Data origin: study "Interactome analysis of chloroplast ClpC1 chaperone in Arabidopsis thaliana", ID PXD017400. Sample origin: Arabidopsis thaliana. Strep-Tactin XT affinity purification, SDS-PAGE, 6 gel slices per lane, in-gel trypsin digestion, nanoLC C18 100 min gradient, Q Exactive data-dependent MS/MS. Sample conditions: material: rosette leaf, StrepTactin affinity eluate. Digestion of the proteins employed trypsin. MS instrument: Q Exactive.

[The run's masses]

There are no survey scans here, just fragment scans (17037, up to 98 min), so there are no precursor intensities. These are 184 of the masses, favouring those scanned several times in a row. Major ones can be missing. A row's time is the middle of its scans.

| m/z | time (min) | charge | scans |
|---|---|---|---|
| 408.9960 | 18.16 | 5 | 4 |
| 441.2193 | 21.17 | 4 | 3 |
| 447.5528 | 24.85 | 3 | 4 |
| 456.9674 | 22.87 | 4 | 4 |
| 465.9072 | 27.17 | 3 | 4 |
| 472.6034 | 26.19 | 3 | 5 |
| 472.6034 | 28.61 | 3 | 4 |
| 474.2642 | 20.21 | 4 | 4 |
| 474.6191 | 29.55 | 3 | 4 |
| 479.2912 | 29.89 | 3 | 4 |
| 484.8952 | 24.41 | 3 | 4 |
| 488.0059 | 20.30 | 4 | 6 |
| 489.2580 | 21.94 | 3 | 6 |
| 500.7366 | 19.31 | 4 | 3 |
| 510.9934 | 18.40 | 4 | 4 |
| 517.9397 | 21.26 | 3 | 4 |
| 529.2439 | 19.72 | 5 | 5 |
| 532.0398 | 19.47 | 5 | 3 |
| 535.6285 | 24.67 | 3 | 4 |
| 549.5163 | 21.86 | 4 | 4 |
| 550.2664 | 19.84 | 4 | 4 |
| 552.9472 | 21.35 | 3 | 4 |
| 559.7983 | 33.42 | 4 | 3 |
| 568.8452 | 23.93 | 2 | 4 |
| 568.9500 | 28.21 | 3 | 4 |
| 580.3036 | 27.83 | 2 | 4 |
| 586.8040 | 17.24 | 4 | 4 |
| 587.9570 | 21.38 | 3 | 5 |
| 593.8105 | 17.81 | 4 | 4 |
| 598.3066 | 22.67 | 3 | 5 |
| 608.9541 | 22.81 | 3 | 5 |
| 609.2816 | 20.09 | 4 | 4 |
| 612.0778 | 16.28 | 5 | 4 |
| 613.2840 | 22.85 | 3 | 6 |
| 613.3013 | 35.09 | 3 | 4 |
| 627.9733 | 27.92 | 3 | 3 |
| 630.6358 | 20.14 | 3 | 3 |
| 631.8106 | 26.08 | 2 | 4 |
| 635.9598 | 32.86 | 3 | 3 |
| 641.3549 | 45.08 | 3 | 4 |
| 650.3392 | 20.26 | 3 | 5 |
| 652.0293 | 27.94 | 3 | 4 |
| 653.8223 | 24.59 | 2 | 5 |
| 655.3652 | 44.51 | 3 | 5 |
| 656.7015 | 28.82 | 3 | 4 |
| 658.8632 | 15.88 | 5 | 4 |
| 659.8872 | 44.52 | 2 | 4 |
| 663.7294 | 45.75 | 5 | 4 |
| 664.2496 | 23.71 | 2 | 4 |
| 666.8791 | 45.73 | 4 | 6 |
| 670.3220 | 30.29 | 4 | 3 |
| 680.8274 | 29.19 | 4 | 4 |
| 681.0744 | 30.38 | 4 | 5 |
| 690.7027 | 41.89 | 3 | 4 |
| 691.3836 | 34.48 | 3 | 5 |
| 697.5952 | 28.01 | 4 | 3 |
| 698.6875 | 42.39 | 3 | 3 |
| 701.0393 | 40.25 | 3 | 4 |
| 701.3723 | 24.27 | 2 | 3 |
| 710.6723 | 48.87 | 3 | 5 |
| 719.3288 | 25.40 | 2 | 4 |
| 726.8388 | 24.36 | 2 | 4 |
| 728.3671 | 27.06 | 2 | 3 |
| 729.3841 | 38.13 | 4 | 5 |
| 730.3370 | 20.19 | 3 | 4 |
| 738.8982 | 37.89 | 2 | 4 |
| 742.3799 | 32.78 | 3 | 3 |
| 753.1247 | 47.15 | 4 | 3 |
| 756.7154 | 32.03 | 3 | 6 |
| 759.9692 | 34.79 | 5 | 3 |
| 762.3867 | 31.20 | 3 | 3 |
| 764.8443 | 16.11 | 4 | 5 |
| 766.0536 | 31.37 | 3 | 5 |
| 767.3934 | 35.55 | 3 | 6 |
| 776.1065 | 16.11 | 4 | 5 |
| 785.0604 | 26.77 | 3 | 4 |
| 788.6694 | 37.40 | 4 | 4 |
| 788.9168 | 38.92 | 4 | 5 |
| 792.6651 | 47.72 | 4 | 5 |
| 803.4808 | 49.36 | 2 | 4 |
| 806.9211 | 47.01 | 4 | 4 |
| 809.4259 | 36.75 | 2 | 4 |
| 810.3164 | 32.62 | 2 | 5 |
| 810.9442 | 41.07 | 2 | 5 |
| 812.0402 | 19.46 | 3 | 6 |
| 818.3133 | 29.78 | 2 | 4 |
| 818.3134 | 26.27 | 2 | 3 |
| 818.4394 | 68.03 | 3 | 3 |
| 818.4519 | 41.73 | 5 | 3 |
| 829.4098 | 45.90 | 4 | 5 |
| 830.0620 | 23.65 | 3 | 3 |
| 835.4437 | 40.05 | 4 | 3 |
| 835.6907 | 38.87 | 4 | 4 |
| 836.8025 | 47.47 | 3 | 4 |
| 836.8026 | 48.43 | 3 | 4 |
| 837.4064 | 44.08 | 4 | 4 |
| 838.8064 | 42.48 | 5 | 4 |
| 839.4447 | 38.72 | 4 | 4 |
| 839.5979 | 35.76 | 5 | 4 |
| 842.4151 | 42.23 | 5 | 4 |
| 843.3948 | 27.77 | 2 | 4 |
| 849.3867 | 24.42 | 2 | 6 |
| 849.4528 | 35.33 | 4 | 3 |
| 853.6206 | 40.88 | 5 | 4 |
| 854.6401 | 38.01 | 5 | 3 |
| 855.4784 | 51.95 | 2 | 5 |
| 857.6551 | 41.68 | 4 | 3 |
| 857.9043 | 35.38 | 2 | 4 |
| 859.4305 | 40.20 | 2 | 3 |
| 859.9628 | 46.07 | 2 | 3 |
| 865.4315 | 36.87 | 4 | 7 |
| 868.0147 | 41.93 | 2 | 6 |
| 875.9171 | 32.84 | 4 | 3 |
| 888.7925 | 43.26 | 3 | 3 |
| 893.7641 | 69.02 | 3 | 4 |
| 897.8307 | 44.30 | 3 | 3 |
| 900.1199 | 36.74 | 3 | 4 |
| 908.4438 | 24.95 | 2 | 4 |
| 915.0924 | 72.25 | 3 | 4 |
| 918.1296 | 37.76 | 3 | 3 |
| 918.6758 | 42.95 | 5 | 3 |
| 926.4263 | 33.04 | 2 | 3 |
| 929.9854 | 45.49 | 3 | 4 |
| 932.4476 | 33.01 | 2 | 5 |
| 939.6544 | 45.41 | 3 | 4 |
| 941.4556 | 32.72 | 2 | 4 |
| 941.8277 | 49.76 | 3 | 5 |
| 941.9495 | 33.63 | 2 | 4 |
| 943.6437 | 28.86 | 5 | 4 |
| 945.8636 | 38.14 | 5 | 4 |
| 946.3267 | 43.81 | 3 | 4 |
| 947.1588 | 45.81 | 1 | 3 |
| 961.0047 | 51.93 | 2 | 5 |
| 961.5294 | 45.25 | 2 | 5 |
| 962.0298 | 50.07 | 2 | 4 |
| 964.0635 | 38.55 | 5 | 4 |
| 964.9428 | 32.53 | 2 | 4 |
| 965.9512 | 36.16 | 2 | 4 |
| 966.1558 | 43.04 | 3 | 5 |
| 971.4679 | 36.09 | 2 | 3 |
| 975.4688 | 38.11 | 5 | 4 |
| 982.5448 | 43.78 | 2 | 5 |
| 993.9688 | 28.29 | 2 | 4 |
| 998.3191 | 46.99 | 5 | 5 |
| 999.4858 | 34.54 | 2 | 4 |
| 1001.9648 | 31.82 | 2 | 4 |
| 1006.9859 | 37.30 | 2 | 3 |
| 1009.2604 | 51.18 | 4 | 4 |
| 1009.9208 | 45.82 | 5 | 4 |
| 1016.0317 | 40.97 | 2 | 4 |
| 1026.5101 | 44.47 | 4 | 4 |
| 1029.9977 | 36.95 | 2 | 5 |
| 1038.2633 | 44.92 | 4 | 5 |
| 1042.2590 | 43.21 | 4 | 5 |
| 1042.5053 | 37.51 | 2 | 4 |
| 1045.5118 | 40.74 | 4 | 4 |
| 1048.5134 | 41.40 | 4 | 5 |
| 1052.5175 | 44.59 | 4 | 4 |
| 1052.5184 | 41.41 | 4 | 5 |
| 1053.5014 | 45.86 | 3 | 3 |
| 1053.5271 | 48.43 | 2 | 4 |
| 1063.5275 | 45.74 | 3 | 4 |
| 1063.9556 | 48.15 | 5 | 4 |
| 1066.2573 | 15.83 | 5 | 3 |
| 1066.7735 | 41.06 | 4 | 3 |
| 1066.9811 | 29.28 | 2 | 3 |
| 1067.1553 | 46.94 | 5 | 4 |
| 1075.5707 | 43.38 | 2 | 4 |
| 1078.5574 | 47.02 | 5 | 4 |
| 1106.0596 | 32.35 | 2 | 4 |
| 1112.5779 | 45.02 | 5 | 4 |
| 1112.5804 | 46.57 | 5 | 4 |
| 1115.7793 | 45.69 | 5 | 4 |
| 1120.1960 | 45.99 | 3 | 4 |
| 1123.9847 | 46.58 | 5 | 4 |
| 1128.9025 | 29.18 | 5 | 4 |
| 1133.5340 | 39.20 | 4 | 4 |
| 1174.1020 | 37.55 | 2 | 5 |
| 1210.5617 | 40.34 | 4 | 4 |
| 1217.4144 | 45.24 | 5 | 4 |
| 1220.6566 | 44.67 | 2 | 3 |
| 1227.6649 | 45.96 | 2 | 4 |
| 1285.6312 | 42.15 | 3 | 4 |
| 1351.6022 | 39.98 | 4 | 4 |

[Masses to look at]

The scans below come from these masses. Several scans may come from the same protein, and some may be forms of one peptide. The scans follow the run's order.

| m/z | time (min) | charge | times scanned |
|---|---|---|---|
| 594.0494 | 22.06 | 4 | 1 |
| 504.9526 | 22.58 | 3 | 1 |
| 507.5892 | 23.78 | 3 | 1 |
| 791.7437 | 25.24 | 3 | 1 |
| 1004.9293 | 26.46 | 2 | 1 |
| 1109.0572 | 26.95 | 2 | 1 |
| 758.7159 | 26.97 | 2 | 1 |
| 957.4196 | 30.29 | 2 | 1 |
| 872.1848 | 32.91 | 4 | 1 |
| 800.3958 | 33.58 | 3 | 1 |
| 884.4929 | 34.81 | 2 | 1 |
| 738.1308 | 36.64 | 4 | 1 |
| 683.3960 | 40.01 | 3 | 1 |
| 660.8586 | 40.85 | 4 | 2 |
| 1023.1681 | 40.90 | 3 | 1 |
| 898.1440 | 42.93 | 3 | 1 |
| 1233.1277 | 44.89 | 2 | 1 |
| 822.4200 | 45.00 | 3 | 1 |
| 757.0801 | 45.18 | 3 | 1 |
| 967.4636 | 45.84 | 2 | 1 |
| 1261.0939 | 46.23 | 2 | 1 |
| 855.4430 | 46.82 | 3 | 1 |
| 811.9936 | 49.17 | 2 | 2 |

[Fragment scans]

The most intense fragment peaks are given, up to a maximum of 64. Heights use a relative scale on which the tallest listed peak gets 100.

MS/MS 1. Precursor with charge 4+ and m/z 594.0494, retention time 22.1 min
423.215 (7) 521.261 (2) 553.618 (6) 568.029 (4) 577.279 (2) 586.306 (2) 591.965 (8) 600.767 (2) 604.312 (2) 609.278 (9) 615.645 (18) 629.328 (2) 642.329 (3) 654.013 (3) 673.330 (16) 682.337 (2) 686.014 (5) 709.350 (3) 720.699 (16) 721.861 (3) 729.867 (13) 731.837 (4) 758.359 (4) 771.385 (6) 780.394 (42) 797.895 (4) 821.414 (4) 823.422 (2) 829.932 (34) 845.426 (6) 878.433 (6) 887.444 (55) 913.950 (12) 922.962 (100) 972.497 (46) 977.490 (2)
Rank 1: NVSEVADVTLKQEDEQQERR
Certainty: confident, 99%
Source protein: Fumarate hydratase 2 (FUM2, Q9FI53)
Marked peaks:
423.215 (7)(y6²⁺) 521.261 (2)(?) 553.618 (6)(y13³⁺) 568.029 (4)(?) 577.279 (2)(?) 586.306 (2)(?) 591.965 (8)(y14³⁺) 600.767 (2)(y9-NH3²⁺) 604.312 (2)(?) 609.278 (9)(y9²⁺) 615.645 (18)(y15³⁺) 629.328 (2)(?) 642.329 (3)(?) 654.013 (3)(?) 673.330 (16)(y10²⁺) 682.337 (2)(?) 686.014 (5)(?) 709.350 (3)(?) 720.699 (16)(y18³⁺) 721.861 (3)(?) 729.867 (13)(y11²⁺) 731.837 (4)(?) 758.359 (4)(?) 771.385 (6)(y12-H2O²⁺) 780.394 (42)(y12²⁺) 797.895 (4)(?) 821.414 (4)(y13-NH3²⁺) 823.422 (2)(?) 829.932 (34)(y13²⁺) 845.426 (6)(y6) 878.433 (6)(y14-H2O²⁺) 887.444 (55)(y14²⁺) 913.950 (12)(y15-H2O²⁺) 922.962 (100)(y15²⁺) 972.497 (46)(y16²⁺) 977.490 (2)(?)

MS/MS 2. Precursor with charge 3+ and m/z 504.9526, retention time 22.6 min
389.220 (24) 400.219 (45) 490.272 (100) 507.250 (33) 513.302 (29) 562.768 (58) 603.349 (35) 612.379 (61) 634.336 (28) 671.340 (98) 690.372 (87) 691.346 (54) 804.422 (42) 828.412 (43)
Rank 1: IVKGDVPNSLTDVR
Certainty: probable, 90%
Source protein: Chaperone protein ClpB1 (CLPB1, P42730)
Marked peaks:
389.220 (24)(y3) 400.219 (45)(internal-VKGD) 490.272 (100)(?) 507.250 (33)(?) 513.302 (29)(b5) 562.768 (58)(?) 603.349 (35)(y5) 612.379 (61)(b6) 634.336 (28)(?) 671.340 (98)(?) 690.372 (87)(y6) 691.346 (54)(?) 804.422 (42)(y7) 828.412 (43)(?)

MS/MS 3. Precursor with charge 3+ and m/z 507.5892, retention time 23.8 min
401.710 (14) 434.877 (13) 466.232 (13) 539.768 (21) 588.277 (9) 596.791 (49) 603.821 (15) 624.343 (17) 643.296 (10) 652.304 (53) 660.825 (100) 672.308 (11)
Rank 1: SLQNFEIGGDRER
Certainty: probable, 90%
Source protein: Fumarate hydratase 2 (FUM2, Q9FI53)
Marked peaks:
401.710 (14)(y7²⁺) 434.877 (13)(?) 466.232 (13)(y8²⁺) 539.768 (21)(y9²⁺) 588.277 (9)(y10-NH3²⁺) 596.791 (49)(y10²⁺) 603.821 (15)(?) 624.343 (17)(?) 643.296 (10)(?) 652.304 (53)(y11-NH3²⁺) 660.825 (100)(y11²⁺) 672.308 (11)(y6-NH3)

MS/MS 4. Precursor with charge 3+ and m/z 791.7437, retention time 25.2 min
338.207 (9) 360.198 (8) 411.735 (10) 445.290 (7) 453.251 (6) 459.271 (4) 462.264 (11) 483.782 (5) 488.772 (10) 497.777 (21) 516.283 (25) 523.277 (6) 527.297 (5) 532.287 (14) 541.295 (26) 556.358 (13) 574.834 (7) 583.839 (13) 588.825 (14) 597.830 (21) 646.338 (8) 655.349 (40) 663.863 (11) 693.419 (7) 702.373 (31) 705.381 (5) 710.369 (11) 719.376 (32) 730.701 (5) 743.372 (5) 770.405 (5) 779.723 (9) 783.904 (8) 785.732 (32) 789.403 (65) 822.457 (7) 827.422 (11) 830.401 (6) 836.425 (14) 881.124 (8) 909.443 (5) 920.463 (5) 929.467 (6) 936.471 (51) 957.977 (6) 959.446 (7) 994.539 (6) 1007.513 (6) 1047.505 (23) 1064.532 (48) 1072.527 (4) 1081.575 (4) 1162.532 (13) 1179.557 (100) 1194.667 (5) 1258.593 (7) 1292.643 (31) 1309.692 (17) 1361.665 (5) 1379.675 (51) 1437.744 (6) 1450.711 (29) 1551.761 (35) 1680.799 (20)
Rank 1: RLTGKHETASIDQFSWGVANR
Certainty: confident, 99%
Source protein: Glutamine synthetase, chloroplastic/mitochondrial (GLN2, Q43127)
Marked peaks:
338.207 (9)(b6-H2O²⁺) 360.198 (8)(y3) 411.735 (10)(b7²⁺) 445.290 (7)(?) 453.251 (6)(b8-H2O²⁺) 459.271 (4)(y4) 462.264 (11)(b8²⁺) 483.782 (5)(?) 488.772 (10)(b9-H2O²⁺) 497.777 (21)(b9²⁺) 516.283 (25)(y5) 523.277 (6)(?) 527.297 (5)(?) 532.287 (14)(b10-H2O²⁺) 541.295 (26)(b10²⁺) 556.358 (13)(b5) 574.834 (7)(?) 583.839 (13)(?) 588.825 (14)(b11-H2O²⁺) 597.830 (21)(b11²⁺) 646.338 (8)(b12-H2O²⁺) 655.349 (40)(b12²⁺) 663.863 (11)(?) 693.419 (7)(b6) 702.373 (31)(y6) 705.381 (5)(?) 710.369 (11)(b13-H2O²⁺) 719.376 (32)(b13²⁺) 730.701 (5)(?) 743.372 (5)(?) 770.405 (5)(?) 779.723 (9)(?) 783.904 (8)(b14-H2O²⁺) 785.732 (32)(parent-H2O³⁺) 789.403 (65)(y7) 822.457 (7)(b7) 827.422 (11)(b15-H2O²⁺) 830.401 (6)(?) 836.425 (14)(b15²⁺) 881.124 (8)(?) 909.443 (5)(y16²⁺) 920.463 (5)(b16-H2O²⁺) 929.467 (6)(b16²⁺) 936.471 (51)(y8) 957.977 (6)(b17²⁺) 959.446 (7)(?) 994.539 (6)(b9) 1007.513 (6)(b18²⁺) 1047.505 (23)(y9-NH3) 1064.532 (48)(y9) 1072.527 (4)(?) 1081.575 (4)(b10) 1162.532 (13)(y10-NH3) 1179.557 (100)(y10) 1194.667 (5)(b11) 1258.593 (7)(?) 1292.643 (31)(y11) 1309.692 (17)(b12) 1361.665 (5)(y12-H2O) 1379.675 (51)(y12) 1437.744 (6)(b13) 1450.711 (29)(y13) 1551.761 (35)(y14) 1680.799 (20)(y15)

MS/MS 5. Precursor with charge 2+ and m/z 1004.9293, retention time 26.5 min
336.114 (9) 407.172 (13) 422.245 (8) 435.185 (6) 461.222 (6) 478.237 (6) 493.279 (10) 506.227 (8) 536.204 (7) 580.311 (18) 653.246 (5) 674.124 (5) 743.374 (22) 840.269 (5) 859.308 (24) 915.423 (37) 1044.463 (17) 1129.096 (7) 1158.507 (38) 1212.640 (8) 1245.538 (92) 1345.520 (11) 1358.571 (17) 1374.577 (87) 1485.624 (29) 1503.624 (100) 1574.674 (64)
Rank 1: VGDYAEESNEGDYSAQFK
Certainty: confident, 99%
Source protein: Probable proteasome inhibitor (At3g53970, Q9M330)
Marked peaks:
336.114 (9)(?) 407.172 (13)(?) 422.245 (8)(y3) 435.185 (6)(b4) 461.222 (6)(?) 478.237 (6)(?) 493.279 (10)(y4) 506.227 (8)(b5) 536.204 (7)(?) 580.311 (18)(y5) 653.246 (5)(?) 674.124 (5)(?) 743.374 (22)(y6) 840.269 (5)(?) 859.308 (24)(?) 915.423 (37)(y8) 1044.463 (17)(y9) 1129.096 (7)(?) 1158.507 (38)(y10) 1212.640 (8)(?) 1245.538 (92)(y11) 1345.520 (11)(?) 1358.571 (17)(?) 1374.577 (87)(y12) 1485.624 (29)(y13-H2O) 1503.624 (100)(y13) 1574.674 (64)(y14)

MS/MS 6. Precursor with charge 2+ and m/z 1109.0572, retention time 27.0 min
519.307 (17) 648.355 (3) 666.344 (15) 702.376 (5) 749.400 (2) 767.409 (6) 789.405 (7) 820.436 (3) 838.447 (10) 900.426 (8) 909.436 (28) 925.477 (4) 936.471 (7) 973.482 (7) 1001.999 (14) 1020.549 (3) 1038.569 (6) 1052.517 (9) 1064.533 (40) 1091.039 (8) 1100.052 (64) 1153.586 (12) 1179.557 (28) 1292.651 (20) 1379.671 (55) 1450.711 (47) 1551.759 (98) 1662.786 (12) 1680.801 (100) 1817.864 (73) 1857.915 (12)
Compared with scan 4, the neutral mass is about 156.11 Da lighter. Shared peaks include that scan's y9, y10, y11, y12, y13, y14, y15 and y16²⁺. Moved by the same mass: that scan's b9 to 838.447 (b8 here), b10 to 925.477 (b9 here), b11 to 1038.569 (b10 here), b12 to 1153.586 (b11 here).
Rank 1: LTGKHETASIDQFSWGVANR
Certainty: confident, 99%
Source protein: Glutamine synthetase, chloroplastic/mitochondrial (GLN2, Q43127)
Marked peaks:
519.307 (17)(b5-H2O) 648.355 (3)(b6-H2O) 666.344 (15)(?) 702.376 (5)(y6) 749.400 (2)(b7-H2O) 767.409 (6)(b7) 789.405 (7)(y7) 820.436 (3)(b8-H2O) 838.447 (10)(b8) 900.426 (8)(y16-H2O²⁺) 909.436 (28)(y16²⁺) 925.477 (4)(b9) 936.471 (7)(y8) 973.482 (7)(y17²⁺) 1001.999 (14)(y18²⁺) 1020.549 (3)(b10-H2O) 1038.569 (6)(b10) 1052.517 (9)(y19²⁺) 1064.533 (40)(y9) 1091.039 (8)(?) 1100.052 (64)(parent-H2O²⁺) 1153.586 (12)(b11) 1179.557 (28)(y10) 1292.651 (20)(y11) 1379.671 (55)(y12) 1450.711 (47)(y13) 1551.759 (98)(y14) 1662.786 (12)(y15-H2O) 1680.801 (100)(y15) 1817.864 (73)(y16) 1857.915 (12)(b17)

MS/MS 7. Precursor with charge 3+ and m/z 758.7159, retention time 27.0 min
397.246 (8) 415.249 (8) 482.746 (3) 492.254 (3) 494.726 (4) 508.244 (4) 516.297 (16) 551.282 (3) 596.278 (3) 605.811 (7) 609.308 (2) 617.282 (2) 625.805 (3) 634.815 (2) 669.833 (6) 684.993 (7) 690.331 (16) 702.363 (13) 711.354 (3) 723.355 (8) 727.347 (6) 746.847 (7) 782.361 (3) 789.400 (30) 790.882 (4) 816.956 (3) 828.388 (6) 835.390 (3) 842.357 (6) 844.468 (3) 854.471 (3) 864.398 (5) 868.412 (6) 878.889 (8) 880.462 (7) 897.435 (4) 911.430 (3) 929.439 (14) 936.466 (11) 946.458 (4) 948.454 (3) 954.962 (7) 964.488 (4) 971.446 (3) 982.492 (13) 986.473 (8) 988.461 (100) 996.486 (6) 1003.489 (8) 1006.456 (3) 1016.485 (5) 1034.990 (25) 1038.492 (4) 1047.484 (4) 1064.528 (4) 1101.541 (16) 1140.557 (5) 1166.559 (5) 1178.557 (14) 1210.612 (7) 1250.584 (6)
Rank 1: LTGK[+57.0215]HETASIDQFSWGVANR
Certainty: unlikely, 15%
Could also be: [+57.0215]-LTGKHETASIDQFSWGVANR [unlikely, 10%]; LTGKH[+57.0215]ETASIDQFSWGVANR [unlikely, 5%]; LTGKHE[+57.0215]TASIDQFSWGVANR [unlikely, 5%]
Localization is not certain.
Source protein: Glutamine synthetase, chloroplastic/mitochondrial (GLN2, Q43127), if the peptide is right
Marked peaks (best match):
397.246 (8)(?) 415.249 (8)(?) 482.746 (3)(b9-H2O²⁺) 492.254 (3)(?) 494.726 (4)(?) 508.244 (4)(?) 516.297 (16)(y5) 551.282 (3)(?) 596.278 (3)(?) 605.811 (7)(b11²⁺) 609.308 (2)(?) 617.282 (2)(?) 625.805 (3)(?) 634.815 (2)(?) 669.833 (6)(b12²⁺) 684.993 (7)(?) 690.331 (16)(y12²⁺) 702.363 (13)(y6) 711.354 (3)(?) 723.355 (8)(?) 727.347 (6)(?) 746.847 (7)(?) 782.361 (3)(?) 789.400 (30)(y7) 790.882 (4)(?) 816.956 (3)(?) 828.388 (6)(?) 835.390 (3)(?) 842.357 (6)(?) 844.468 (3)(?) 854.471 (3)(?) 864.398 (5)(?) 868.412 (6)(?) 878.889 (8)(?) 880.462 (7)(?) 897.435 (4)(?) 911.430 (3)(?) 929.439 (14)(?) 936.466 (11)(y8) 946.458 (4)(?) 948.454 (3)(?) 954.962 (7)(?) 964.488 (4)(b9-H2O) 971.446 (3)(?) 982.492 (13)(b9) 986.473 (8)(?) 988.461 (100)(?) 996.486 (6)(?) 1003.489 (8)(?) 1006.456 (3)(?) 1016.485 (5)(?) 1034.990 (25)(?) 1038.492 (4)(?) 1047.484 (4)(y9-NH3) 1064.528 (4)(y9) 1101.541 (16)(?) 1140.557 (5)(?) 1166.559 (5)(?) 1178.557 (14)(?) 1210.612 (7)(b11) 1250.584 (6)(?)

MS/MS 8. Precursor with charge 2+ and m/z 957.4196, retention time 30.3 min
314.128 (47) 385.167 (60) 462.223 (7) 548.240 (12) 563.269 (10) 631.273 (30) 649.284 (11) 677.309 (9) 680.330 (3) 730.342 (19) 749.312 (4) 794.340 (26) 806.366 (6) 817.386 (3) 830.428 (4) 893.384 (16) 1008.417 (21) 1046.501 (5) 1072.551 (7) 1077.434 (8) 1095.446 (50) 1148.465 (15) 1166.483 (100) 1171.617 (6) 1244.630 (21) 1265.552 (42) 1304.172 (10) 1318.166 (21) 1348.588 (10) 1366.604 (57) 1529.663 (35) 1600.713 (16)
Rank 1: [+42.0106]-AEAAYTVASDSENTGEEK
Certainty: confident, 99%
Source protein: Heat shock 70 kDa protein 8 (HSP70-8, Q9SKY8)
Marked peaks:
314.128 (47)(?) 385.167 (60)(b4) 462.223 (7)(y4) 548.240 (12)(b5) 563.269 (10)(y5) 631.273 (30)(b6-H2O) 649.284 (11)(b6) 677.309 (9)(y6) 680.330 (3)(?) 730.342 (19)(b7-H2O) 749.312 (4)(?) 794.340 (26)(?) 806.366 (6)(y7) 817.386 (3)(?) 830.428 (4)(?) 893.384 (16)(y8) 1008.417 (21)(y9) 1046.501 (5)(?) 1072.551 (7)(?) 1077.434 (8)(y10-H2O) 1095.446 (50)(y10) 1148.465 (15)(y11-H2O) 1166.483 (100)(y11) 1171.617 (6)(?) 1244.630 (21)(?) 1265.552 (42)(y12) 1304.172 (10)(?) 1318.166 (21)(?) 1348.588 (10)(y13-H2O) 1366.604 (57)(y13) 1529.663 (35)(y14) 1600.713 (16)(y15)

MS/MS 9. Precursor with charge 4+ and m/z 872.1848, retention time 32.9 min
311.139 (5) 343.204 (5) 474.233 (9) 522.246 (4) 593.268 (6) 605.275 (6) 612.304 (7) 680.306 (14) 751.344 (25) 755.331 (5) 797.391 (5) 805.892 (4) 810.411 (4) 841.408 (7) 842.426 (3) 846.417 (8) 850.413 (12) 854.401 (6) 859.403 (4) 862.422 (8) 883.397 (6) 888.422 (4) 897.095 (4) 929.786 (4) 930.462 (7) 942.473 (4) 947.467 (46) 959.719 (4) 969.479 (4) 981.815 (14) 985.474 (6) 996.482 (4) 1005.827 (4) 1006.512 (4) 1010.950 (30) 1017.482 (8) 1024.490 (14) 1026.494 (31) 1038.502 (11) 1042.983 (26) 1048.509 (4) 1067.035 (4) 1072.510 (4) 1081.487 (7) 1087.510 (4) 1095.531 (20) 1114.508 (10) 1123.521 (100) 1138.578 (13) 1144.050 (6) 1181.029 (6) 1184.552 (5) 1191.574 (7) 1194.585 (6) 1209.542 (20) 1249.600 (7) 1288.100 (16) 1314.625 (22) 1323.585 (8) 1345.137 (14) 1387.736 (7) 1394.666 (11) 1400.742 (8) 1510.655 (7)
Rank 1: ITEQAGVVLTLDPKPIEGDWNGAGC[+71.0371]HTNYSTK
Certainty: possible, 40%
Source protein: Glutamine synthetase, chloroplastic/mitochondrial (GLN2, Q43127), if the peptide is right
Marked peaks:
311.139 (5)(?) 343.204 (5)(?) 474.233 (9)(?) 522.246 (4)(?) 593.268 (6)(?) 605.275 (6)(y11²⁺) 612.304 (7)(y5) 680.306 (14)(?) 751.344 (25)(?) 755.331 (5)(y13²⁺) 797.391 (5)(?) 805.892 (4)(?) 810.411 (4)(?) 841.408 (7)(?) 842.426 (3)(?) 846.417 (8)(?) 850.413 (12)(y7) 854.401 (6)(?) 859.403 (4)(?) 862.422 (8)(?) 883.397 (6)(?) 888.422 (4)(?) 897.095 (4)(?) 929.786 (4)(y25³⁺) 930.462 (7)(?) 942.473 (4)(?) 947.467 (46)(?) 959.719 (4)(?) 969.479 (4)(?) 981.815 (14)(y27³⁺) 985.474 (6)(?) 996.482 (4)(?) 1005.827 (4)(?) 1006.512 (4)(?) 1010.950 (30)(y18²⁺) 1017.482 (8)(?) 1024.490 (14)(?) 1026.494 (31)(?) 1038.502 (11)(?) 1042.983 (26)(?) 1048.509 (4)(?) 1067.035 (4)(?) 1072.510 (4)(?) 1081.487 (7)(y9) 1087.510 (4)(?) 1095.531 (20)(?) 1114.508 (10)(y20-H2O²⁺) 1123.521 (100)(y20²⁺) 1138.578 (13)(?) 1144.050 (6)(?) 1181.029 (6)(y21²⁺) 1184.552 (5)(?) 1191.574 (7)(?) 1194.585 (6)(?) 1209.542 (20)(y11) 1249.600 (7)(?) 1288.100 (16)(y23²⁺) 1314.625 (22)(?) 1323.585 (8)(y12) 1345.137 (14)(?) 1387.736 (7)(?) 1394.666 (11)(?) 1400.742 (8)(?) 1510.655 (7)(?)

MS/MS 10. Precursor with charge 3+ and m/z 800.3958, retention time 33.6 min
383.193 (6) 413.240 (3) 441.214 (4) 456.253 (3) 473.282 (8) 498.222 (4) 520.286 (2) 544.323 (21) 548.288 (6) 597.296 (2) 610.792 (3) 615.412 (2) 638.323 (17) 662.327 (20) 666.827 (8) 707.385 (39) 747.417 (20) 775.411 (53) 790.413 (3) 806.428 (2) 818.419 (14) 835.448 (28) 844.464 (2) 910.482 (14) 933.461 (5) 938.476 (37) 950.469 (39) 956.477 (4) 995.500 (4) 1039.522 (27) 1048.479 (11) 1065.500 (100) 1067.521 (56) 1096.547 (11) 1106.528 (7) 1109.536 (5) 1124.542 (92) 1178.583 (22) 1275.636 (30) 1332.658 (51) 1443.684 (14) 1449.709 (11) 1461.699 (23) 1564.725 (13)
Rank 1: YRVENLYEGPLDDQYANAIR
Certainty: confident, 99%
Source protein: Elongation factor 2 (LOS1, Q9ASR1)
Marked peaks:
383.193 (6)(internal-GPLD) 413.240 (3)(?) 441.214 (4)(?) 456.253 (3)(y4-NH3) 473.282 (8)(y4) 498.222 (4)(?) 520.286 (2)(a4) 544.323 (21)(y5) 548.288 (6)(b4) 597.296 (2)(?) 610.792 (3)(?) 615.412 (2)(?) 638.323 (17)(y11²⁺) 662.327 (20)(b5) 666.827 (8)(y12²⁺) 707.385 (39)(y6) 747.417 (20)(a6) 775.411 (53)(b6) 790.413 (3)(?) 806.428 (2)(?) 818.419 (14)(y7-NH3) 835.448 (28)(y7) 844.464 (2)(?) 910.482 (14)(a7) 933.461 (5)(?) 938.476 (37)(b7) 950.469 (39)(y8) 956.477 (4)(?) 995.500 (4)(?) 1039.522 (27)(a8) 1048.479 (11)(y9-NH3) 1065.500 (100)(y9) 1067.521 (56)(b8) 1096.547 (11)(a9) 1106.528 (7)(b9-H2O) 1109.536 (5)(?) 1124.542 (92)(b9) 1178.583 (22)(y10) 1275.636 (30)(y11) 1332.658 (51)(y12) 1443.684 (14)(y13-H2O) 1449.709 (11)(b12) 1461.699 (23)(y13) 1564.725 (13)(b13)

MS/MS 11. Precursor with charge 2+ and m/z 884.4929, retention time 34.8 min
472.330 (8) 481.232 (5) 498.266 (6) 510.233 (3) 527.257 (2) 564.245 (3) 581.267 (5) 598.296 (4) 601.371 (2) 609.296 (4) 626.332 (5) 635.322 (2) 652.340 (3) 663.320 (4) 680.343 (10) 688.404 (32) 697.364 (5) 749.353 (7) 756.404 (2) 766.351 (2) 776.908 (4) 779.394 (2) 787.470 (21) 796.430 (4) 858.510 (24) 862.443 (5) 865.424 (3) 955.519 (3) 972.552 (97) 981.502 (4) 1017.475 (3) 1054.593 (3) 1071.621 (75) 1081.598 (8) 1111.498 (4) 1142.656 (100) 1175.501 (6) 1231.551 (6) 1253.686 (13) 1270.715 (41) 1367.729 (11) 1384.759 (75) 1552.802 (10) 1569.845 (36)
Rank 1: VVGQNQAVNAVSEAILR
Certainty: confident, 99%
Source protein: Chaperone protein ClpB1 (CLPB1, P42730)
Marked peaks:
472.330 (8)(y4) 481.232 (5)(?) 498.266 (6)(b5) 510.233 (3)(?) 527.257 (2)(?) 564.245 (3)(?) 581.267 (5)(?) 598.296 (4)(?) 601.371 (2)(y5) 609.296 (4)(b6-NH3) 626.332 (5)(b6) 635.322 (2)(?) 652.340 (3)(?) 663.320 (4)(?) 680.343 (10)(b7-NH3) 688.404 (32)(y6) 697.364 (5)(b7) 749.353 (7)(?) 756.404 (2)(?) 766.351 (2)(?) 776.908 (4)(y15-NH3²⁺) 779.394 (2)(?) 787.470 (21)(y7) 796.430 (4)(b8) 858.510 (24)(y8) 862.443 (5)(?) 865.424 (3)(?) 955.519 (3)(y9-NH3) 972.552 (97)(y9) 981.502 (4)(b10) 1017.475 (3)(?) 1054.593 (3)(y10-NH3) 1071.621 (75)(y10) 1081.598 (8)(?) 1111.498 (4)(?) 1142.656 (100)(y11) 1175.501 (6)(?) 1231.551 (6)(?) 1253.686 (13)(y12-NH3) 1270.715 (41)(y12) 1367.729 (11)(y13-NH3) 1384.759 (75)(y13) 1552.802 (10)(y15-NH3) 1569.845 (36)(y15)

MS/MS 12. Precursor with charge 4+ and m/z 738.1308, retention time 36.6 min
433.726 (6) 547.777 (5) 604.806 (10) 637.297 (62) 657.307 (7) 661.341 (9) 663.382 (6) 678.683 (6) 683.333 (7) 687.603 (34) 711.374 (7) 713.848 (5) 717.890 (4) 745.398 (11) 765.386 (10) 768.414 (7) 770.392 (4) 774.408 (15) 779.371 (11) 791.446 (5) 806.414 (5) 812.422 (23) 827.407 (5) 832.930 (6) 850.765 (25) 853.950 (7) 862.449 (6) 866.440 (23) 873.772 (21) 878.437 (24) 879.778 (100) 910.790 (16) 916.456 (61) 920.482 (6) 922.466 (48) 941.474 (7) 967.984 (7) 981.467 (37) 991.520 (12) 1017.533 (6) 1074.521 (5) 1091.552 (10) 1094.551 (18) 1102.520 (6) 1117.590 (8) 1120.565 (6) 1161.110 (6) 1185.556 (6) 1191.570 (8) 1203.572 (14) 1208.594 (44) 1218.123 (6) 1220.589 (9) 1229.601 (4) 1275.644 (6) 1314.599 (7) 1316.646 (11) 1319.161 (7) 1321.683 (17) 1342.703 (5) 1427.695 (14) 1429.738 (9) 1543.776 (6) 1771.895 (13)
Rank 1: ALQSDNSTVNRVETLLNLDTKPYSDR
Certainty: confident, 99%
Source protein: Glutamine synthetase, chloroplastic/mitochondrial (GLN2, Q43127)
Marked peaks:
433.726 (6)(y7²⁺) 547.777 (5)(y9²⁺) 604.806 (10)(y10²⁺) 637.297 (62)(y5) 657.307 (7)(?) 661.341 (9)(y11²⁺) 663.382 (6)(?) 678.683 (6)(y17³⁺) 683.333 (7)(?) 687.603 (34)(?) 711.374 (7)(?) 713.848 (5)(?) 717.890 (4)(y12²⁺) 745.398 (11)(y19³⁺) 765.386 (10)(y6) 768.414 (7)(y13²⁺) 770.392 (4)(?) 774.408 (15)(y20³⁺) 779.371 (11)(?) 791.446 (5)(?) 806.414 (5)(b15-NH3²⁺) 812.422 (23)(y21³⁺) 827.407 (5)(?) 832.930 (6)(y14²⁺) 850.765 (25)(y22³⁺) 853.950 (7)(?) 862.449 (6)(b16-H2O²⁺) 866.440 (23)(y7) 873.772 (21)(?) 878.437 (24)(?) 879.778 (100)(y23³⁺) 910.790 (16)(?) 916.456 (61)(?) 920.482 (6)(?) 922.466 (48)(y24³⁺) 941.474 (7)(?) 967.984 (7)(?) 981.467 (37)(y8) 991.520 (12)(?) 1017.533 (6)(y17²⁺) 1074.521 (5)(?) 1091.552 (10)(?) 1094.551 (18)(y9) 1102.520 (6)(?) 1117.590 (8)(y19²⁺) 1120.565 (6)(?) 1161.110 (6)(y20²⁺) 1185.556 (6)(?) 1191.570 (8)(y10-NH3) 1203.572 (14)(?) 1208.594 (44)(y10) 1218.123 (6)(y21²⁺) 1220.589 (9)(?) 1229.601 (4)(?) 1275.644 (6)(y22²⁺) 1314.599 (7)(?) 1316.646 (11)(?) 1319.161 (7)(y23²⁺) 1321.683 (17)(y11) 1342.703 (5)(?) 1427.695 (14)(?) 1429.738 (9)(?) 1543.776 (6)(?) 1771.895 (13)(?)

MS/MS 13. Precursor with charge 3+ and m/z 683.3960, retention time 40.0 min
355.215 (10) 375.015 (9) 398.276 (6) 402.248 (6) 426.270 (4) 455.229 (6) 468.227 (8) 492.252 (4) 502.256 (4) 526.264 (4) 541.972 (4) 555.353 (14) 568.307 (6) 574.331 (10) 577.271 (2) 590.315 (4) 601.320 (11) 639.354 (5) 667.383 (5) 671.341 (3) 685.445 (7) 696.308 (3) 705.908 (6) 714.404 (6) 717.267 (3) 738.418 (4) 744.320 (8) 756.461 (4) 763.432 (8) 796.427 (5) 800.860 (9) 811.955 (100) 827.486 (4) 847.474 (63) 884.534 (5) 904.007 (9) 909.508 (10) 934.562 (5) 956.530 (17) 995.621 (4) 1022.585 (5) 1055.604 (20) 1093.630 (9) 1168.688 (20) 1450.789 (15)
Rank 1: AGLIAPDGGKLVELIVEEPK
Certainty: confident, 99%
Source protein: ATP sulfurylase 1, chloroplastic (APS1, Q9LIK9)
Marked peaks:
355.215 (10)(?) 375.015 (9)(?) 398.276 (6)(a5) 402.248 (6)(?) 426.270 (4)(b5) 455.229 (6)(?) 468.227 (8)(?) 492.252 (4)(?) 502.256 (4)(y4) 526.264 (4)(?) 541.972 (4)(?) 555.353 (14)(?) 568.307 (6)(internal-PDGGKL) 574.331 (10)(?) 577.271 (2)(?) 590.315 (4)(?) 601.320 (11)(y5) 639.354 (5)(?) 667.383 (5)(?) 671.341 (3)(?) 685.445 (7)(?) 696.308 (3)(?) 705.908 (6)(y13²⁺) 714.404 (6)(y6) 717.267 (3)(?) 738.418 (4)(?) 744.320 (8)(?) 756.461 (4)(?) 763.432 (8)(y14²⁺) 796.427 (5)(?) 800.860 (9)(?) 811.955 (100)(y15²⁺) 827.486 (4)(y7) 847.474 (63)(y16²⁺) 884.534 (5)(?) 904.007 (9)(y17²⁺) 909.508 (10)(?) 934.562 (5)(?) 956.530 (17)(y8) 995.621 (4)(?) 1022.585 (5)(?) 1055.604 (20)(y9) 1093.630 (9)(?) 1168.688 (20)(y10) 1450.789 (15)(?)

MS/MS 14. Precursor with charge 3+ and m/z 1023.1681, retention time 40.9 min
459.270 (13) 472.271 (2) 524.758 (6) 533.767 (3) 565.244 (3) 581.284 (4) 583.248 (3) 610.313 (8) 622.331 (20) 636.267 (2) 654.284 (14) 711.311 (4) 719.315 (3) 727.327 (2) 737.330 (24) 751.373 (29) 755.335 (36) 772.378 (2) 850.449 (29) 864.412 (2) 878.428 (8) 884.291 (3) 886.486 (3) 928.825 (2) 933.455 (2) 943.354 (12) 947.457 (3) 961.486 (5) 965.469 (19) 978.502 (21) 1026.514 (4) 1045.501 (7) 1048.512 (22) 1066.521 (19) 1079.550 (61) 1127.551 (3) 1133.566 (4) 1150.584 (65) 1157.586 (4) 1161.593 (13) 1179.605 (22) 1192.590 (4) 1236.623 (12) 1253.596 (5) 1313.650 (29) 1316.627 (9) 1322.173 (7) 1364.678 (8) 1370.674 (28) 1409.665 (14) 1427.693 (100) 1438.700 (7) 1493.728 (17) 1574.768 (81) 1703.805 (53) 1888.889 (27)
Rank 1: THTQDATPLTLGQEFGGYATQVEYGLNR
Certainty: confident, 98%
Source protein: Fumarate hydratase 2 (FUM2, Q9FI53)
Marked peaks:
459.270 (13)(y4) 472.271 (2)(?) 524.758 (6)(b10-H2O²⁺) 533.767 (3)(b10²⁺) 565.244 (3)(b5-H2O) 581.284 (4)(?) 583.248 (3)(b5) 610.313 (8)(?) 622.331 (20)(y5) 636.267 (2)(b6-H2O) 654.284 (14)(b6) 711.311 (4)(?) 719.315 (3)(?) 727.327 (2)(?) 737.330 (24)(b7-H2O) 751.373 (29)(y6) 755.335 (36)(b7) 772.378 (2)(?) 850.449 (29)(y7) 864.412 (2)(?) 878.428 (8)(?) 884.291 (3)(?) 886.486 (3)(?) 928.825 (2)(?) 933.455 (2)(?) 943.354 (12)(?) 947.457 (3)(b9-H2O) 961.486 (5)(y8-NH3) 965.469 (19)(b9) 978.502 (21)(y8) 1026.514 (4)(?) 1045.501 (7)(b20²⁺) 1048.512 (22)(b10-H2O) 1066.521 (19)(b10) 1079.550 (61)(y9) 1127.551 (3)(?) 1133.566 (4)(y10-NH3) 1150.584 (65)(y10) 1157.586 (4)(?) 1161.593 (13)(b11-H2O) 1179.605 (22)(b11) 1192.590 (4)(?) 1236.623 (12)(b12) 1253.596 (5)(?) 1313.650 (29)(y11) 1316.627 (9)(?) 1322.173 (7)(?) 1364.678 (8)(b13) 1370.674 (28)(y12) 1409.665 (14)(?) 1427.693 (100)(y13) 1438.700 (7)(?) 1493.728 (17)(b14) 1574.768 (81)(y14) 1703.805 (53)(y15) 1888.889 (27)(y17)

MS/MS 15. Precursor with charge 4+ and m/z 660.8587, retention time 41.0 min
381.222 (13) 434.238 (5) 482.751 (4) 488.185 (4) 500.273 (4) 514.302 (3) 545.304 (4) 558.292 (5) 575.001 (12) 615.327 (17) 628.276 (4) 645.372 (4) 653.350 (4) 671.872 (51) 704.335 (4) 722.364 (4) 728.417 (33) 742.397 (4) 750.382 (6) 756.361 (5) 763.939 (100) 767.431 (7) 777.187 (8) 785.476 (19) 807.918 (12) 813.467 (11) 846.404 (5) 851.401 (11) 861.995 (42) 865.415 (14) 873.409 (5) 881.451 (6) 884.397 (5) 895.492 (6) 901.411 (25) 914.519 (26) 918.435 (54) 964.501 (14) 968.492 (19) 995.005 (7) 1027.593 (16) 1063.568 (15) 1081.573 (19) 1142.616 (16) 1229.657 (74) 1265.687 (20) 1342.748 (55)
Rank 1: VALFNSDGNPVAILSDIEIYKHPK
Certainty: confident, 99%
Source protein: ATP sulfurylase 1, chloroplastic (APS1, Q9LIK9)
Marked peaks:
381.222 (13)(y3) 434.238 (5)(?) 482.751 (4)(?) 488.185 (4)(?) 500.273 (4)(?) 514.302 (3)(y8²⁺) 545.304 (4)(b5) 558.292 (5)(?) 575.001 (12)(y15³⁺) 615.327 (17)(y10²⁺) 628.276 (4)(?) 645.372 (4)(?) 653.350 (4)(?) 671.872 (51)(y11²⁺) 704.335 (4)(?) 722.364 (4)(?) 728.417 (33)(y12²⁺) 742.397 (4)(?) 750.382 (6)(?) 756.361 (5)(?) 763.939 (100)(y13²⁺) 767.431 (7)(?) 777.187 (8)(?) 785.476 (19)(y6) 807.918 (12)(?) 813.467 (11)(y14²⁺) 846.404 (5)(?) 851.401 (11)(?) 861.995 (42)(y15²⁺) 865.415 (14)(?) 873.409 (5)(?) 881.451 (6)(?) 884.397 (5)(?) 895.492 (6)(?) 901.411 (25)(b9-NH3) 914.519 (26)(y7) 918.435 (54)(b9) 964.501 (14)(?) 968.492 (19)(?) 995.005 (7)(?) 1027.593 (16)(y8) 1063.568 (15)(?) 1081.573 (19)(?) 1142.616 (16)(y9) 1229.657 (74)(y10) 1265.687 (20)(?) 1342.748 (55)(y11)

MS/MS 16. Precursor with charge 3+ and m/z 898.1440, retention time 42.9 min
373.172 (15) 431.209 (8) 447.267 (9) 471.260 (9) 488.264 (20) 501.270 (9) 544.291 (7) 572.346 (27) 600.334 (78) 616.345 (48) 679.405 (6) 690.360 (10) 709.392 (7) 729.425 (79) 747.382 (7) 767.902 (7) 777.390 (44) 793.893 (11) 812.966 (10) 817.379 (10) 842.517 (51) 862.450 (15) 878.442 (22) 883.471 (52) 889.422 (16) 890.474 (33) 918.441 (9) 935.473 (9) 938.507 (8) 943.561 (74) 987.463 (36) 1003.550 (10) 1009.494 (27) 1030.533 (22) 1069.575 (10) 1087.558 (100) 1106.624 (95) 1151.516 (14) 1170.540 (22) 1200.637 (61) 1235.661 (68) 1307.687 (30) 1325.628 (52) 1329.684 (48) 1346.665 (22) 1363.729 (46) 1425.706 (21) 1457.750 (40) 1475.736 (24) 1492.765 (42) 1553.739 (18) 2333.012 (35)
Rank 1: KVSGEVPWFGIEQEYTLLQQNVK
Certainty: confident, 99%
Source protein: Glutamine synthetase, chloroplastic/mitochondrial (GLN2, Q43127)
Marked peaks:
373.172 (15)(internal-VSGE) 431.209 (8)(internal-PWF) 447.267 (9)(?) 471.260 (9)(y4-NH3) 488.264 (20)(?) 501.270 (9)(b5) 544.291 (7)(b10²⁺) 572.346 (27)(a6) 600.334 (78)(b6) 616.345 (48)(y5) 679.405 (6)(?) 690.360 (10)(?) 709.392 (7)(?) 729.425 (79)(y6) 747.382 (7)(?) 767.902 (7)(?) 777.390 (44)(?) 793.893 (11)(b14²⁺) 812.966 (10)(?) 817.379 (10)(?) 842.517 (51)(y7) 862.450 (15)(?) 878.442 (22)(?) 883.471 (52)(b8) 889.422 (16)(?) 890.474 (33)(?) 918.441 (9)(?) 935.473 (9)(?) 938.507 (8)(?) 943.561 (74)(y8) 987.463 (36)(?) 1003.550 (10)(?) 1009.494 (27)(?) 1030.533 (22)(b9) 1069.575 (10)(?) 1087.558 (100)(b10) 1106.624 (95)(y9) 1151.516 (14)(?) 1170.540 (22)(?) 1200.637 (61)(b11) 1235.661 (68)(y10) 1307.687 (30)(?) 1325.628 (52)(?) 1329.684 (48)(b12) 1346.665 (22)(?) 1363.729 (46)(y11) 1425.706 (21)(?) 1457.750 (40)(b13) 1475.736 (24)(y12-NH3) 1492.765 (42)(y12) 1553.739 (18)(?) 2333.012 (35)(?)

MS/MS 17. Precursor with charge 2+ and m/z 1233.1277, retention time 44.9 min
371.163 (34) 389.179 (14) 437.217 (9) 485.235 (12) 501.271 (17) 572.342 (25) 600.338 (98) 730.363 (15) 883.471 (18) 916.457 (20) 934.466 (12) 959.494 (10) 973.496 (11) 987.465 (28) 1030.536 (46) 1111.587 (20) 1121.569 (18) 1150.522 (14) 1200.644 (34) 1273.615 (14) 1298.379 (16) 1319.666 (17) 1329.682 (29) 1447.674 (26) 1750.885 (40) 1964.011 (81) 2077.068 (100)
Against scan 16, the neutral mass is about 227.17 Da lighter. Recurring here: that scan's b5, b6, b8, b9, b11 and b12. Moved by the same mass: scan 16's y5 to 389.179 (y3 here).
Rank 1: KVSGEVPWFGIEQEYTLLQQN
Certainty: probable, 90%
Source protein: Glutamine synthetase, chloroplastic/mitochondrial (GLN2, Q43127)
Marked peaks:
371.163 (34)(?) 389.179 (14)(y3) 437.217 (9)(?) 485.235 (12)(y4-NH3) 501.271 (17)(b5) 572.342 (25)(a6) 600.338 (98)(b6) 730.363 (15)(internal-PWFGIE) 883.471 (18)(b8) 916.457 (20)(?) 934.466 (12)(?) 959.494 (10)(?) 973.496 (11)(b17-H2O²⁺) 987.465 (28)(?) 1030.536 (46)(b9) 1111.587 (20)(?) 1121.569 (18)(?) 1150.522 (14)(?) 1200.644 (34)(b11) 1273.615 (14)(?) 1298.379 (16)(?) 1319.666 (17)(?) 1329.682 (29)(b12) 1447.674 (26)(?) 1750.885 (40)(?) 1964.011 (81)(b17) 2077.068 (100)(b18)

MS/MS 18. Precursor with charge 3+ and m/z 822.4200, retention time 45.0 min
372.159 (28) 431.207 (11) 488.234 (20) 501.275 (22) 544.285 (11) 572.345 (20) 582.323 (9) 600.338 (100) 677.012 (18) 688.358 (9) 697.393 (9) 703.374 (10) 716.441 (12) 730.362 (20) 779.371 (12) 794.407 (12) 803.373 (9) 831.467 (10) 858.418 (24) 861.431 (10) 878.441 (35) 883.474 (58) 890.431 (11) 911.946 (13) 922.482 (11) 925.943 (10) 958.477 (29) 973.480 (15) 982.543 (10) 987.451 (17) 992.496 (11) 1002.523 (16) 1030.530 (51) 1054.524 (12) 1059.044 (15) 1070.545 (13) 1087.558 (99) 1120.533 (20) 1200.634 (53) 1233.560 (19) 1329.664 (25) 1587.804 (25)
Same neutral mass as scan 17, in a different charge state and at about the same time. Shared peaks include scan 17's b5, b6, b8, b9, b11 and b12.
Rank 1: KVSGEVPWFGIEQEYTLLQQN
Certainty: probable, 90%
Source protein: Glutamine synthetase, chloroplastic/mitochondrial (GLN2, Q43127)
Marked peaks:
372.159 (28)(?) 431.207 (11)(internal-PWF) 488.234 (20)(internal-PWFG) 501.275 (22)(b5) 544.285 (11)(b10²⁺) 572.345 (20)(a6) 582.323 (9)(b6-H2O) 600.338 (100)(b6) 677.012 (18)(?) 688.358 (9)(?) 697.393 (9)(b7) 703.374 (10)(?) 716.441 (12)(?) 730.362 (20)(internal-PWFGIE) 779.371 (12)(?) 794.407 (12)(?) 803.373 (9)(?) 831.467 (10)(?) 858.418 (24)(?) 861.431 (10)(y7-H2O) 878.441 (35)(?) 883.474 (58)(b8) 890.431 (11)(?) 911.946 (13)(?) 922.482 (11)(?) 925.943 (10)(b16²⁺) 958.477 (29)(?) 973.480 (15)(b17-H2O²⁺) 982.543 (10)(?) 987.451 (17)(?) 992.496 (11)(?) 1002.523 (16)(?) 1030.530 (51)(b9) 1054.524 (12)(?) 1059.044 (15)(?) 1070.545 (13)(b10-NH3) 1087.558 (99)(b10) 1120.533 (20)(?) 1200.634 (53)(b11) 1233.560 (19)(?) 1329.664 (25)(b12) 1587.804 (25)(?)

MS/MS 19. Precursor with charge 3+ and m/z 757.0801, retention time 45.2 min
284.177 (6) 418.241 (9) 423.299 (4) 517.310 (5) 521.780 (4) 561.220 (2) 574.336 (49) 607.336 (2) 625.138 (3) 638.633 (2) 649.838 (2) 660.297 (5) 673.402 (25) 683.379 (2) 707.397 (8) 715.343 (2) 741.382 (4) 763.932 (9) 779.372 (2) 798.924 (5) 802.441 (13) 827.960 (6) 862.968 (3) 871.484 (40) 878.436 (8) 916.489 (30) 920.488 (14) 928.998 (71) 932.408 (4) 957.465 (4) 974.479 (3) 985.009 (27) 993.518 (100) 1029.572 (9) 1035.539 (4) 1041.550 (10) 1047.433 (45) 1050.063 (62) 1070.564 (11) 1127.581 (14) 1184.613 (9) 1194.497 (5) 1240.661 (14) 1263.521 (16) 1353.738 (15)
Rank 1: GLLEDSQIRDLLNEVGVATAR
Certainty: confident, 99%
Source protein: Chaperone protein ClpB1 (CLPB1, P42730)
Marked peaks:
284.177 (6)(?) 418.241 (9)(y4) 423.299 (4)(?) 517.310 (5)(y5) 521.780 (4)(?) 561.220 (2)(?) 574.336 (49)(y6) 607.336 (2)(?) 625.138 (3)(?) 638.633 (2)(?) 649.838 (2)(?) 660.297 (5)(?) 673.402 (25)(y7) 683.379 (2)(?) 707.397 (8)(y13²⁺) 715.343 (2)(?) 741.382 (4)(?) 763.932 (9)(y14²⁺) 779.372 (2)(?) 798.924 (5)(b14²⁺) 802.441 (13)(y8) 827.960 (6)(y15²⁺) 862.968 (3)(y16-NH3²⁺) 871.484 (40)(y16²⁺) 878.436 (8)(?) 916.489 (30)(y9) 920.488 (14)(y17-NH3²⁺) 928.998 (71)(y17²⁺) 932.408 (4)(?) 957.465 (4)(?) 974.479 (3)(?) 985.009 (27)(y18-NH3²⁺) 993.518 (100)(y18²⁺) 1029.572 (9)(y10) 1035.539 (4)(?) 1041.550 (10)(y19-NH3²⁺) 1047.433 (45)(?) 1050.063 (62)(y19²⁺) 1070.564 (11)(?) 1127.581 (14)(b10) 1184.613 (9)(?) 1194.497 (5)(?) 1240.661 (14)(b11) 1263.521 (16)(?) 1353.738 (15)(b12)

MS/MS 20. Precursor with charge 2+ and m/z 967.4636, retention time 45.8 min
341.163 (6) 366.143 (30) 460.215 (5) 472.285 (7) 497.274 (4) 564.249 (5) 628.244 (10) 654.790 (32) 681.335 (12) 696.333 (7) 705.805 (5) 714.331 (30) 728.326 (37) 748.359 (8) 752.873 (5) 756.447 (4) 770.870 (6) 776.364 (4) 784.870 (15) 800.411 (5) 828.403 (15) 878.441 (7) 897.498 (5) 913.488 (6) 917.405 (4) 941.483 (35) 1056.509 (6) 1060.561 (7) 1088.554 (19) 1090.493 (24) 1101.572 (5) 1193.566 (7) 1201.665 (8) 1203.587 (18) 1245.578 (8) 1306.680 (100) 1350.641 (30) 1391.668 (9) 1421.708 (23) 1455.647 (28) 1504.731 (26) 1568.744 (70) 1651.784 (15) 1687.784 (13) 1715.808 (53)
Rank 1: M[+15.9949]AFFDPSRPQDFLFIS
Certainty: probable, 90%
Source protein: ATP sulfurylase 1, chloroplastic (APS1, Q9LIK9)
Marked peaks:
341.163 (6)(?) 366.143 (30)(b3) 460.215 (5)(?) 472.285 (7)(?) 497.274 (4)(?) 564.249 (5)(b5-CH4SO) 628.244 (10)(b5) 654.790 (32)(b11²⁺) 681.335 (12)(internal-PSRPQD) 696.333 (7)(?) 705.805 (5)(?) 714.331 (30)(?) 728.326 (37)(b12²⁺) 748.359 (8)(?) 752.873 (5)(?) 756.447 (4)(?) 770.870 (6)(?) 776.364 (4)(b13-NH3²⁺) 784.870 (15)(b13²⁺) 800.411 (5)(?) 828.403 (15)(?) 878.441 (7)(?) 897.498 (5)(?) 913.488 (6)(?) 917.405 (4)(?) 941.483 (35)(?) 1056.509 (6)(?) 1060.561 (7)(?) 1088.554 (19)(?) 1090.493 (24)(?) 1101.572 (5)(?) 1193.566 (7)(b10) 1201.665 (8)(?) 1203.587 (18)(?) 1245.578 (8)(?) 1306.680 (100)(y11) 1350.641 (30)(?) 1391.668 (9)(?) 1421.708 (23)(y12) 1455.647 (28)(b12) 1504.731 (26)(b13-CH4SO) 1568.744 (70)(b13) 1651.784 (15)(?) 1687.784 (13)(?) 1715.808 (53)(b14)

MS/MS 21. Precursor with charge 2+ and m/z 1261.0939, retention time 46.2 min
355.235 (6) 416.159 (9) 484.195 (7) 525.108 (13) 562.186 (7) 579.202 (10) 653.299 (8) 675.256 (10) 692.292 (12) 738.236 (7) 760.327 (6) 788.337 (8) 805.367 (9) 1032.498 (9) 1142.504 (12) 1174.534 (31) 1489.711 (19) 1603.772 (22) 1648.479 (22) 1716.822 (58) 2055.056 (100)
Rank 1: DGNEYLINLIDSPGHVDFSSEVT
Certainty: possible, 60%
Source protein: Elongation factor 2 (LOS1, Q9ASR1), if the peptide is right
Marked peaks:
355.235 (6)(?) 416.159 (9)(?) 484.195 (7)(?) 525.108 (13)(?) 562.186 (7)(b5-NH3) 579.202 (10)(b5) 653.299 (8)(internal-PGHVDF) 675.256 (10)(b6-NH3) 692.292 (12)(b6) 738.236 (7)(?) 760.327 (6)(?) 788.337 (8)(b7-NH3) 805.367 (9)(b7) 1032.498 (9)(b9) 1142.504 (12)(?) 1174.534 (31)(y11) 1489.711 (19)(?) 1603.772 (22)(?) 1648.479 (22)(?) 1716.822 (58)(y16) 2055.056 (100)(?)

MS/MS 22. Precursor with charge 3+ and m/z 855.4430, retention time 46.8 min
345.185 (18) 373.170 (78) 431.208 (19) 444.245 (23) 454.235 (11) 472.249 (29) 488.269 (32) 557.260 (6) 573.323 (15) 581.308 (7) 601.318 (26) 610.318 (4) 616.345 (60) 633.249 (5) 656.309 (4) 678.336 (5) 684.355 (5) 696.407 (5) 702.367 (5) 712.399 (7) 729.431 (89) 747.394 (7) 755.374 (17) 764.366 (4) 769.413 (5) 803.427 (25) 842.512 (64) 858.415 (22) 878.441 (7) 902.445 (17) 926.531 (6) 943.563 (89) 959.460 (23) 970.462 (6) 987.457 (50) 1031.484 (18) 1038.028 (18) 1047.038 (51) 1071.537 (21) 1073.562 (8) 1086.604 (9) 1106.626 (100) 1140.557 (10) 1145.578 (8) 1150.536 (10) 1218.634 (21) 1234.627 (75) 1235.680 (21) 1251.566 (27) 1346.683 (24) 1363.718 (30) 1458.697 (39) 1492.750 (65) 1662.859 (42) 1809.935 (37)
Against scan 16, this peptide measures about 128.10 Da lighter. The peaks in common include scan 16's y5, y6, y7, y8, y9, y10, y11 and y12. Shifted by that mass: scan 16's b5 to 373.170 (b4 here), b8 to 755.374 (b7 here), b9 to 902.445 (b8 here), b10 to 959.460 (b9 here).
Rank 1: VSGEVPWFGIEQEYTLLQQNVK
Certainty: confident, 99%
Source protein: Glutamine synthetase, chloroplastic/mitochondrial (GLN2, Q43127)
Marked peaks:
345.185 (18)(?) 373.170 (78)(b4) 431.208 (19)(internal-PWF) 444.245 (23)(a5) 454.235 (11)(b5-H2O) 472.249 (29)(b5) 488.269 (32)(?) 557.260 (6)(?) 573.323 (15)(?) 581.308 (7)(?) 601.318 (26)(internal-PWFGI) 610.318 (4)(?) 616.345 (60)(y5) 633.249 (5)(?) 656.309 (4)(?) 678.336 (5)(?) 684.355 (5)(?) 696.407 (5)(?) 702.367 (5)(?) 712.399 (7)(y6-NH3) 729.431 (89)(y6) 747.394 (7)(?) 755.374 (17)(b7) 764.366 (4)(?) 769.413 (5)(?) 803.427 (25)(y13²⁺) 842.512 (64)(y7) 858.415 (22)(?) 878.441 (7)(?) 902.445 (17)(b8) 926.531 (6)(y8-NH3) 943.563 (89)(y8) 959.460 (23)(b9) 970.462 (6)(?) 987.457 (50)(?) 1031.484 (18)(?) 1038.028 (18)(y17-H2O²⁺) 1047.038 (51)(y17²⁺) 1071.537 (21)(?) 1073.562 (8)(?) 1086.604 (9)(?) 1106.626 (100)(y9) 1140.557 (10)(?) 1145.578 (8)(?) 1150.536 (10)(?) 1218.634 (21)(y10-NH3) 1234.627 (75)(?) 1235.680 (21)(y10) 1251.566 (27)(?) 1346.683 (24)(y11-NH3) 1363.718 (30)(y11) 1458.697 (39)(b13) 1492.750 (65)(y12) 1662.859 (42)(y14) 1809.935 (37)(y15)

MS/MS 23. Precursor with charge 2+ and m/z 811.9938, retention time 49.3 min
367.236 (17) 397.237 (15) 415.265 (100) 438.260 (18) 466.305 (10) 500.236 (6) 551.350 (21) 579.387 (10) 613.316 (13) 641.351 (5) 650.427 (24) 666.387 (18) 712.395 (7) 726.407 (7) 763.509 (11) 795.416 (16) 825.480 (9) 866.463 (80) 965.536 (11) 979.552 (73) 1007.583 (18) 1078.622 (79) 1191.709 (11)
Rank 1: not identified

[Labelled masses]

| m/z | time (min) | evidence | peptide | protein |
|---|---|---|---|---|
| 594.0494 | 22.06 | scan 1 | NVSEVADVTLKQEDEQQERR | FUM2 |
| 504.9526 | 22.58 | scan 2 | IVKGDVPNSLTDVR | CLPB1 |
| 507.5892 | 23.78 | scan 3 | SLQNFEIGGDRER | FUM2 |
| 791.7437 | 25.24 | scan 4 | RLTGKHETASIDQFSWGVANR | GLN2 |
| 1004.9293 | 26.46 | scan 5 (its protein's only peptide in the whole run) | VGDYAEESNEGDYSAQFK | At3g53970 (rests on one peptide) |
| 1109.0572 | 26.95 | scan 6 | LTGKHETASIDQFSWGVANR | GLN2 |
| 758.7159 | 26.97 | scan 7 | LTGK[+57.0215]HETASIDQFSWGVANR (only a guess) | GLN2, if the peptide is right |
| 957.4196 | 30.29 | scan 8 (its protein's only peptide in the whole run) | [+42.0106]-AEAAYTVASDSENTGEEK | HSP70-8 (rests on one peptide) |
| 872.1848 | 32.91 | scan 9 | ITEQAGVVLTLDPKPIEGDWNGAGC[+71.0371]HTNYSTK (only a guess) | GLN2, if the peptide is right |
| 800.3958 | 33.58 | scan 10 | YRVENLYEGPLDDQYANAIR | LOS1 |
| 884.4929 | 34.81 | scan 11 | VVGQNQAVNAVSEAILR | CLPB1 |
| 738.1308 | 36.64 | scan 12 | ALQSDNSTVNRVETLLNLDTKPYSDR | GLN2 |
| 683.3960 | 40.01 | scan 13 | AGLIAPDGGKLVELIVEEPK | APS1 |
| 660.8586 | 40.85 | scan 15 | VALFNSDGNPVAILSDIEIYKHPK | APS1 |
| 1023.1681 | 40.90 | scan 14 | THTQDATPLTLGQEFGGYATQVEYGLNR | FUM2 |
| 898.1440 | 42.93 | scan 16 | KVSGEVPWFGIEQEYTLLQQNVK | GLN2 |
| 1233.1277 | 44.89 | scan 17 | KVSGEVPWFGIEQEYTLLQQN | GLN2 |
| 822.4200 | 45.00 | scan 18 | KVSGEVPWFGIEQEYTLLQQN | GLN2 |
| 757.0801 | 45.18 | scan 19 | GLLEDSQIRDLLNEVGVATAR | CLPB1 |
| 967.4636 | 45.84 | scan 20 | M[+15.9949]AFFDPSRPQDFLFIS | APS1 |
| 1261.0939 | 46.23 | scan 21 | DGNEYLINLIDSPGHVDFSSEVT (uncertain) | LOS1, if the peptide is right |
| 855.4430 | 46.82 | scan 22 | VSGEVPWFGIEQEYTLLQQNVK | GLN2 |
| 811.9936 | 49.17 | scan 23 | unassigned | - |

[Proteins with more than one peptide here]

- Scans 1, 3 and 14: 3 peptides of Fumarate hydratase 2 (FUM2, Q9FI53). These scans cover residues 14-33, 64-76 and 222-249 of its 499 residues.
- Scans 2, 11 and 19: 3 peptides of Chaperone protein ClpB1 (CLPB1, P42730). These scans cover residues 116-136, 224-237 and 571-587 of its 911 residues.
- Scans 4, 6, 12, 16, 17, 18 and 22: 6 peptides of Glutamine synthetase, chloroplastic/mitochondrial (GLN2, Q43127). These scans cover residues 51-76, 176-198 and 349-369 of its 430 residues. Scans 7 and 9 may belong here too.
- Scans 13, 15 and 20: 3 peptides of ATP sulfurylase 1, chloroplastic (APS1, Q9LIK9). These scans cover residues 48-67, 152-175 and 400-415 of its 463 residues.